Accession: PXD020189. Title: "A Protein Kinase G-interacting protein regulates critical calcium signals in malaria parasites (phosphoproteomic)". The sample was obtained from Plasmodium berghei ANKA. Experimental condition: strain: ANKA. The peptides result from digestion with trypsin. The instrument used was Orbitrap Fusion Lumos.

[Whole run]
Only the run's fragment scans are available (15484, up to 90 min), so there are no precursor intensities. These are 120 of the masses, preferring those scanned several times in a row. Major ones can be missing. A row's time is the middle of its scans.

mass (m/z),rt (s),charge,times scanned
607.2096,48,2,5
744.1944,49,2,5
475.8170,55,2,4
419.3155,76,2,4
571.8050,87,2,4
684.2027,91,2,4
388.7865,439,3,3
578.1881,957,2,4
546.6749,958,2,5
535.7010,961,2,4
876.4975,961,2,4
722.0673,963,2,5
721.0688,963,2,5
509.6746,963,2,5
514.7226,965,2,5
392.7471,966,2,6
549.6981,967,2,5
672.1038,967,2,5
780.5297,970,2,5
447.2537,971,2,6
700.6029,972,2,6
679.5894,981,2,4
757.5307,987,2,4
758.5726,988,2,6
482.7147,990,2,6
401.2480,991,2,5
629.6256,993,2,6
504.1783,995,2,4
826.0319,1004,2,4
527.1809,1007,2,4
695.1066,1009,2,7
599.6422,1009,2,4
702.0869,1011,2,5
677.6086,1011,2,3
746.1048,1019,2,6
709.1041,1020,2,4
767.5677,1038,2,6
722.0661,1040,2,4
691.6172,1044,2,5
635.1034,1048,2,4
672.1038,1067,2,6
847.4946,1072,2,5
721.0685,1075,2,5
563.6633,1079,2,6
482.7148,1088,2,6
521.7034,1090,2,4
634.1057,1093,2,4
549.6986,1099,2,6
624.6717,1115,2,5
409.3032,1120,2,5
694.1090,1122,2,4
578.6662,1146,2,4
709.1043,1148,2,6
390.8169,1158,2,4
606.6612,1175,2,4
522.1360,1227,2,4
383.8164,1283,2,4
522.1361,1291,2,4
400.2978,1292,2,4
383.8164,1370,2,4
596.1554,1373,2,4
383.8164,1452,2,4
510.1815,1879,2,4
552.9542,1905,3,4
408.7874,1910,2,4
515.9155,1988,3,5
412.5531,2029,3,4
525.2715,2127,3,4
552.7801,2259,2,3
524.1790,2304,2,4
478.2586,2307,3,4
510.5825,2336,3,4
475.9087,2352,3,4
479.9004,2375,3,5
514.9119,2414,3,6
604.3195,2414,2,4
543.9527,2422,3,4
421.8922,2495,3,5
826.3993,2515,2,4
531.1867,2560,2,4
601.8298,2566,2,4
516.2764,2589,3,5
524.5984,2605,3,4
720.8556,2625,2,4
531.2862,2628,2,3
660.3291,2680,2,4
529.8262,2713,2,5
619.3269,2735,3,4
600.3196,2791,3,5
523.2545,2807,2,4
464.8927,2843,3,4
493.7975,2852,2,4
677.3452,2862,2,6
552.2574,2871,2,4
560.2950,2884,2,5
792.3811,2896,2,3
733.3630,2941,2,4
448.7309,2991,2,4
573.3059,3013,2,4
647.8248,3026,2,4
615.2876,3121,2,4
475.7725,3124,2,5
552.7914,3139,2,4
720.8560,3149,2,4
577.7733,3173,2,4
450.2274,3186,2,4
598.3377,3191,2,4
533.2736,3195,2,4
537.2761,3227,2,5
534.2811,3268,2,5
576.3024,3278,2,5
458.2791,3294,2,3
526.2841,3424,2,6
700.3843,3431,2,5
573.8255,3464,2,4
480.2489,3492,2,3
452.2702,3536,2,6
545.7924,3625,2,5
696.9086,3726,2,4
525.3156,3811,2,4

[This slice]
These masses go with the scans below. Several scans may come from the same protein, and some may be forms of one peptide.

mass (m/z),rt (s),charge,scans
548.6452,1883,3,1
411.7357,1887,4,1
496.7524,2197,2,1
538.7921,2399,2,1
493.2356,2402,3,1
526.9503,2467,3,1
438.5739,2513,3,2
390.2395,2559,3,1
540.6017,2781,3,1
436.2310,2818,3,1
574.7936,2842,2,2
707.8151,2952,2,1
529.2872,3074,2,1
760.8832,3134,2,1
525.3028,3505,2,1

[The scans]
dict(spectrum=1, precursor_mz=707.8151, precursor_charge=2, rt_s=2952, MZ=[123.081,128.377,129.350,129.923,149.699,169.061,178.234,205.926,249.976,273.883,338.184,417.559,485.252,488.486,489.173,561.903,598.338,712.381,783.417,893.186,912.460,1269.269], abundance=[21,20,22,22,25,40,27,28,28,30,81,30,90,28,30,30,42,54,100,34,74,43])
Best match: EGSNDEANIFYR
Probability: 0.99
Peak labels:
169.061	b2-18
338.184	y2
485.252	y3
598.338	y4
712.381	y5
783.417	y6
912.460	y7

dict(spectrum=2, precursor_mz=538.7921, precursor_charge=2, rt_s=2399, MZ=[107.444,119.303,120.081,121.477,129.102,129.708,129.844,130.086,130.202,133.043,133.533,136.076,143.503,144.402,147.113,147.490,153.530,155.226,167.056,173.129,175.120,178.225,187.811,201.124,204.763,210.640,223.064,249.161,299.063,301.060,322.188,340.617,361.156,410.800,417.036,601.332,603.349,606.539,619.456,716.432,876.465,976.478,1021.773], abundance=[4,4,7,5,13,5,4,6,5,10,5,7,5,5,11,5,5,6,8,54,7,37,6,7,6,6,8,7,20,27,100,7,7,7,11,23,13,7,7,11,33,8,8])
Best match: SIC(cam)IQQTVK
Probability: 0.99
Peak labels:
129.102	y1-18
130.086	y1-17
133.043	imm C(cam)
147.113	y1
173.129	a2
201.124	b2
361.156	b3
603.349	y5
716.432	y6
876.465	y7

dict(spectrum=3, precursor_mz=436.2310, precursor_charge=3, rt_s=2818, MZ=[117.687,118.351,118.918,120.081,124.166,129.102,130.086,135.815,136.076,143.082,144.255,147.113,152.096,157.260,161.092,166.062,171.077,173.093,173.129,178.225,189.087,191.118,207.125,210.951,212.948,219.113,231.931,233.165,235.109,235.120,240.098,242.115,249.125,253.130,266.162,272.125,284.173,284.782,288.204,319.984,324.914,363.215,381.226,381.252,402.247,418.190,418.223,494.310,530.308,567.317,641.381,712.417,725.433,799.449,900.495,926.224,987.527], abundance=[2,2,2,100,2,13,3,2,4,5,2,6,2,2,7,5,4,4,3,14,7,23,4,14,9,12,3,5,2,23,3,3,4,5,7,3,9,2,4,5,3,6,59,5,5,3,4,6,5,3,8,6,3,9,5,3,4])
Best match: FATSTSAFIPHK
Probability: 0.99
Peak labels:
120.081	imm F
129.102	y1-18
130.086	y1-17
147.113	y1
161.092	int TS-28
171.077	int TS-18
173.093	int AT
189.087	int TS
191.118	y3^2+
207.125	int PH-28
219.113	b2
235.120	int PH
266.162	y2-18
284.173	y2
363.215	y3-18
381.226	y3
494.310	y4
641.381	y5
712.417	y6
799.449	y7
900.495	y8
987.527	y9

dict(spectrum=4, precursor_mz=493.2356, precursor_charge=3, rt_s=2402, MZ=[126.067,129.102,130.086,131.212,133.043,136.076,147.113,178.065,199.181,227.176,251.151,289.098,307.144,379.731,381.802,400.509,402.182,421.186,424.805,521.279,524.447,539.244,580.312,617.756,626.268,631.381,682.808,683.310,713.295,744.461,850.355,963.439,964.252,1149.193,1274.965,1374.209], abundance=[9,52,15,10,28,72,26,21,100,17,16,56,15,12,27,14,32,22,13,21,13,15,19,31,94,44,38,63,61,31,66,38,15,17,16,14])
Best match: LLC(cam)QLHYENC(cam)K
Probability: 0.99
Peak labels:
129.102	y1-18
130.086	y1-17
133.043	imm C(cam)
136.076	imm Y
147.113	y1
199.181	a2
227.176	b2
251.151	int LH
289.098	int C(cam)Q
307.144	y2
402.182	int LC(cam)Q
421.186	y3
539.244	int C(cam)QLH
617.756	y9-17^2+
626.268	y9^2+
682.808	y10^2+
683.310	y10^2+ M+1
713.295	y5
850.355	y6
963.439	y7

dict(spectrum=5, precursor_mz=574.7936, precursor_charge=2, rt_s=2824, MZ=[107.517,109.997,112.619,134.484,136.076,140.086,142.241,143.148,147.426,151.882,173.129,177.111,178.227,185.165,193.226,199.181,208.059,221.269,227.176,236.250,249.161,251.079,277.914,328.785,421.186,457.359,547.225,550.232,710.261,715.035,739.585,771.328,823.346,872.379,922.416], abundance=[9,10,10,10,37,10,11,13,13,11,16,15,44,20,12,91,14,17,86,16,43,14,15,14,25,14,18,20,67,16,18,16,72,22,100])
Best match: ILVLC(cam)ENC(cam)K
Probability: 0.99
Peak labels:
199.181	a2
227.176	b2
421.186	y3
550.232	y4
710.261	y5
823.346	y6
922.416	y7

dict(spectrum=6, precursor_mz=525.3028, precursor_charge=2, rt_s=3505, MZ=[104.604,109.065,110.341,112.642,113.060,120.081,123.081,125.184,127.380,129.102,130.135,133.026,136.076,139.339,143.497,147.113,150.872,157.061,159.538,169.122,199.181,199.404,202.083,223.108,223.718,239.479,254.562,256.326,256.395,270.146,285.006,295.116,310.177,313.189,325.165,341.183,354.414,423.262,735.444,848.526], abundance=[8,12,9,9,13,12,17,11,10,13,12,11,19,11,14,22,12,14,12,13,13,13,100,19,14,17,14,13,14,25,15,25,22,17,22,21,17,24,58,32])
Best match: SNLAQLLYK
Probability: 0.99
Peak labels:
129.102	y1-18
136.076	imm Y
147.113	y1
202.083	b2
310.177	y2
313.189	int LAQ
423.262	y3
735.444	y6
848.526	y7

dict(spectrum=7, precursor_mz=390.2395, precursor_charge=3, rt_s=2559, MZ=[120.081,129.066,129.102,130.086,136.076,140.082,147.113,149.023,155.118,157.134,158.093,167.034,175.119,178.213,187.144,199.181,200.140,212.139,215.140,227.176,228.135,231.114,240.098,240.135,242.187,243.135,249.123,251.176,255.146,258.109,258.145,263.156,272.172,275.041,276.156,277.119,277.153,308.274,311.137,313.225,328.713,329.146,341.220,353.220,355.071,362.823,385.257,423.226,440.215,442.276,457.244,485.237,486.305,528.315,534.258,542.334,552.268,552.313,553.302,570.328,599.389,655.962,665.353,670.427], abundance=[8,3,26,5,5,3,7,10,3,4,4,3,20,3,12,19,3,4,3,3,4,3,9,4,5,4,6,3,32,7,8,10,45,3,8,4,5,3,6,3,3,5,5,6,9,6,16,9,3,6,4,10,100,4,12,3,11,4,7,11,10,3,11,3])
Best match: LKEQAITLPR
Probability: 0.99
Peak labels:
158.093	y1-17
175.119	y1
187.144	int IT-28
215.140	int IT
240.098	int EQ-18
240.135	int KE-18
242.187	b2
255.146	y2-17
258.109	int EQ
258.145	int KE
272.172	y2
277.153	b5-17^2+
311.137	int EQA-18
329.146	int EQA
353.220	b3-18
385.257	y3
457.244	int KEQA
486.305	y4
528.315	y9^2+
542.334	a5
552.313	b5-18
553.302	b5-17
570.328	b5
599.389	y5
670.427	y6

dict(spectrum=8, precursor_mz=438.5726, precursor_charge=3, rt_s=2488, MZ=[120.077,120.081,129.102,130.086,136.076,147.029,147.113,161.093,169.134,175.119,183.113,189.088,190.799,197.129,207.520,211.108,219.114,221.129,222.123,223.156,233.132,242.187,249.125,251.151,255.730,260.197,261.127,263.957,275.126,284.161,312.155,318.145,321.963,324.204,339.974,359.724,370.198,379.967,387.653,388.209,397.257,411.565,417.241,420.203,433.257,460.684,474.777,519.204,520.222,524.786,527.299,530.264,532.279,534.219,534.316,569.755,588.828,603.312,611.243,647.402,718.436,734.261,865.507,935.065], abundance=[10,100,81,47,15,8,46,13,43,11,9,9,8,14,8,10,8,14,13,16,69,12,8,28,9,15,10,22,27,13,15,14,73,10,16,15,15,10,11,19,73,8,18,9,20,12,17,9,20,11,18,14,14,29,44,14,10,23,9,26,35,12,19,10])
Best match: M(ox)LSTFALHHLK
Probability: 0.99
Peak labels:
120.081	imm F
129.102	y1-18
130.086	y1-17
147.113	y1
161.093	int ST-28
189.088	int ST
197.129	b2-64
219.114	int FA
221.129	int TF-28
223.156	int LH-28
233.132	a2
242.187	y2-18
249.125	int TF
251.151	int LH
260.197	y2
261.127	b2
275.126	int HH
284.161	b3-64
324.204	y5^2+
359.724	y6^2+
388.209	int LHH
397.257	y3
417.241	precursor-64^3+
433.257	y7^2+
474.777	y8-18^2+
527.299	y9^2+
532.279	b5-64
534.316	y4
603.312	b6-64
647.402	y5
718.436	y6
865.507	y7

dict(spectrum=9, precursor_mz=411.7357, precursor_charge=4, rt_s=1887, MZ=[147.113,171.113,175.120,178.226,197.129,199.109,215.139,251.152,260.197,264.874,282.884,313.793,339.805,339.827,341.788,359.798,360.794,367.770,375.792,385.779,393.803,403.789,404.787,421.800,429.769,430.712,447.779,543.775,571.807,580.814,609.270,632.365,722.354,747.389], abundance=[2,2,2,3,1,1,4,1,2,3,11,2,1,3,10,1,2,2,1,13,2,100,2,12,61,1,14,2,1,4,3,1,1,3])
Best match: LELKPTSKDEDKLK
Probability: 0.90
Peak labels:
147.113	y1
215.139	a2
260.197	y2
571.807	y10-18^2+
580.814	y10^2+
632.365	y5
747.389	y6

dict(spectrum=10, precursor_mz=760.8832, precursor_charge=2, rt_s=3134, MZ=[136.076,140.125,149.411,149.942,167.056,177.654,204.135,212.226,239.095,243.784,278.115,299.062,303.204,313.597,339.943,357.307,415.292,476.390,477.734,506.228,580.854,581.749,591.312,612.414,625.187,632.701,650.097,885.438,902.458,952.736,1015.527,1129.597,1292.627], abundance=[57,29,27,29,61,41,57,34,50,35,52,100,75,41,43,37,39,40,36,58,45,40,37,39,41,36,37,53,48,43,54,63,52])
Best match: IDYNIQDNEIVGK
Probability: 0.99
Peak labels:
136.076	imm Y
204.135	y2
303.204	y3
506.228	b4
885.438	y8-17
902.458	y8
1015.527	y9
1129.597	y10
1292.627	y11

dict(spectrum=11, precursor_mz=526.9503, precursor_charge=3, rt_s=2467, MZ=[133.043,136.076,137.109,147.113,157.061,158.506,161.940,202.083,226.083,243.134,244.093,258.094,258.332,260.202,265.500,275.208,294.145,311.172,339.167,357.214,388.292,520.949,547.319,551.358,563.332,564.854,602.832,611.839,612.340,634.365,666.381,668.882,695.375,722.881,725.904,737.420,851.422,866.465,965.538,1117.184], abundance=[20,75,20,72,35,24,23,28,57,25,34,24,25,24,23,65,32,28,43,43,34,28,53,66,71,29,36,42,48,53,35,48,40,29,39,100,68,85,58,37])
Best match: ENLEKVEADYIKK
Probability: 0.99
Peak labels:
136.076	imm Y
147.113	y1
226.083	b2-18
243.134	int LE
244.093	b2
275.208	y2
339.167	b3-18
357.214	int EKV
388.292	y3
520.949	precursor-18^3+
547.319	y9^2+
551.358	y4
602.832	y10-18^2+
611.839	y10^2+
612.340	y10^2+ M+1
666.381	y5
695.375	b6-18
737.420	y6
866.465	y7
965.538	y8

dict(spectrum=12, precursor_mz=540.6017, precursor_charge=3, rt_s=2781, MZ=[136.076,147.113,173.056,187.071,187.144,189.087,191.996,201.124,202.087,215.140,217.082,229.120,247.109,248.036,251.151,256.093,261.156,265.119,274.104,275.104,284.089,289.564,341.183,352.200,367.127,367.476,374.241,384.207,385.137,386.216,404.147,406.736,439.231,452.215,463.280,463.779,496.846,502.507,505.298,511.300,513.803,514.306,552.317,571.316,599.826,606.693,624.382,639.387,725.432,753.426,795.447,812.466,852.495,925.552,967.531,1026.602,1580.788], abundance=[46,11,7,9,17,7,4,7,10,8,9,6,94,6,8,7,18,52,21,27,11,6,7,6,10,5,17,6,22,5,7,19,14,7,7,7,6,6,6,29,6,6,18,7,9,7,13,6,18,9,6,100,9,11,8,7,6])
Best match: EYEGDTISTIHLNK
Probability: 0.99
Peak labels:
136.076	imm Y
147.113	y1
173.056	int GD
187.071	int EG
187.144	int TI-28
189.087	int ST
201.124	int IS
215.140	int TI
217.082	int DT
251.151	int IH
256.093	int GDT-18
261.156	y2
265.119	a2
274.104	int GDT
275.104	b2-18
352.200	int TIH
374.241	y3
404.147	b3-18
406.736	y7^2+
439.231	int STIH
463.280	y8^2+
463.779	y8^2+ M+1
511.300	y4
513.803	y9^2+
514.306	y9^2+ M+1
571.316	y10^2+
599.826	y11^2+
624.382	y5
725.432	y6
812.466	y7
925.552	y8
1026.602	y9

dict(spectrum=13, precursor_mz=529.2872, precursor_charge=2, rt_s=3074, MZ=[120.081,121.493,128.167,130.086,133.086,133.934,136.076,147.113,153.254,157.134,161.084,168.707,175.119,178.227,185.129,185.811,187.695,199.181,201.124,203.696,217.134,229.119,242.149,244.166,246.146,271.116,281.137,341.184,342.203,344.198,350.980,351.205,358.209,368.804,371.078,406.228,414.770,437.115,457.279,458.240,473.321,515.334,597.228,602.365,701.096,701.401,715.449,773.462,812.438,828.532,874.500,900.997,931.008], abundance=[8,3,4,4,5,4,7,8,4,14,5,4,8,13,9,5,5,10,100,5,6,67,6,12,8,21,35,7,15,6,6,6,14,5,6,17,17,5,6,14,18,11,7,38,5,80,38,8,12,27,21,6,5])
Best match: DLQPFVNPK
Probability: 0.99
Peak labels:
120.081	imm F
130.086	y1-17
147.113	y1
201.124	a2
229.119	b2
242.149	int LQ
244.166	y2
341.184	y3-17
344.198	int PFV
351.205	y6^2+
358.209	y3
457.279	y4
458.240	int PFVN
701.401	y6
812.438	y7-17

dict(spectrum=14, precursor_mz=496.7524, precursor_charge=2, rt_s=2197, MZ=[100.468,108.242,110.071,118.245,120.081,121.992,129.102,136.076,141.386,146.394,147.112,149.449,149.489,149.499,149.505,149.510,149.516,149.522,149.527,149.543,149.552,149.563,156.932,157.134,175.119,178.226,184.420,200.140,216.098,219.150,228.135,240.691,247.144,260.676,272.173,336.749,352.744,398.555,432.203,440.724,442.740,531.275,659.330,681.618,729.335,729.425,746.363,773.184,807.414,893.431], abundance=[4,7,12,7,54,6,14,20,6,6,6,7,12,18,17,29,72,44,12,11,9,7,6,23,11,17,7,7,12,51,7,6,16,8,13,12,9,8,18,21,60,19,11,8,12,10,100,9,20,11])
Best match: VFSQVC(cam)PR
Probability: 0.99
Peak labels:
120.081	imm F
175.119	y1
219.150	a2
247.144	b2
272.173	y2
432.203	y3
531.275	y4
659.330	y5
729.335	y6-17
746.363	y6
893.431	y7

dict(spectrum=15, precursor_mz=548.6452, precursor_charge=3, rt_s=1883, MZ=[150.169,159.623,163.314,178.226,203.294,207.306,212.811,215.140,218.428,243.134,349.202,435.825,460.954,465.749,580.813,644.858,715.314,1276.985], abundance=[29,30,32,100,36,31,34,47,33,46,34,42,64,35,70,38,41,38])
Best match: LELKPTSKDEDKLK
Probability: 0.60
Peak labels:
215.140	a2
243.134	b2
580.813	y10^2+
644.858	y11^2+

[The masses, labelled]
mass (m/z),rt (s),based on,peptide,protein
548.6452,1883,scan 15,LELKPTSKDEDKLK (uncertain),"SNF2 helicase, putative (A0A509AM22), if the peptide is right"
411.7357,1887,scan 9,LELKPTSKDEDKLK,"SNF2 helicase, putative (A0A509AM22)"
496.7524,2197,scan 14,VFSQVC(cam)PR,Rhoptry neck protein 2 (A0A509APP0)
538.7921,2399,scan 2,SIC(cam)IQQTVK,Rhoptry neck protein 2 (A0A509APP0)
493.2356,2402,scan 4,LLC(cam)QLHYENC(cam)K,"SNF2 helicase, putative (A0A509AM22)"
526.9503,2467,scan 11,ENLEKVEADYIKK,"SNF2 helicase, putative (A0A509AM22)"
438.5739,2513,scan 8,M(ox)LSTFALHHLK,Rhoptry neck protein 2 (A0A509APP0)
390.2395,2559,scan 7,LKEQAITLPR,"SNF2 helicase, putative (A0A509AM22)"
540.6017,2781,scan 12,EYEGDTISTIHLNK,"SNF2 helicase, putative (A0A509AM22)"
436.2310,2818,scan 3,FATSTSAFIPHK,Rhoptry neck protein 2 (A0A509APP0)
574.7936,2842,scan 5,ILVLC(cam)ENC(cam)K,"SNF2 helicase, putative (A0A509AM22)"
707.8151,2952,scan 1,EGSNDEANIFYR,Rhoptry neck protein 2 (A0A509APP0)
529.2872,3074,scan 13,DLQPFVNPK,"SNF2 helicase, putative (A0A509AM22)"
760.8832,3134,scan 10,IDYNIQDNEIVGK,"SNF2 helicase, putative (A0A509AM22)"
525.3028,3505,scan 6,SNLAQLLYK,"SNF2 helicase, putative (A0A509AM22)"

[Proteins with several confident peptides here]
- Scans 1, 2, 3, 8 and 14: 5 peptides of Rhoptry neck protein 2 (PBANKA_1315700, A0A509APP0). These scans cover residues 766-777, 1133-1140, 1388-1399, 1769-1779 and 1939-1947 of its 2081 residues.
- Scans 4, 5, 6, 7, 9, 10, 11, 12 and 13: 9 peptides of SNF2 helicase, putative (PBANKA_1123500, A0A509AM22). These scans cover residues 239-247, 604-613, 720-730, 792-805, 1024-1050, 1749-1757, 1871-1883 and 2114-2122 of its 2523 residues. Scan 15 may belong here too.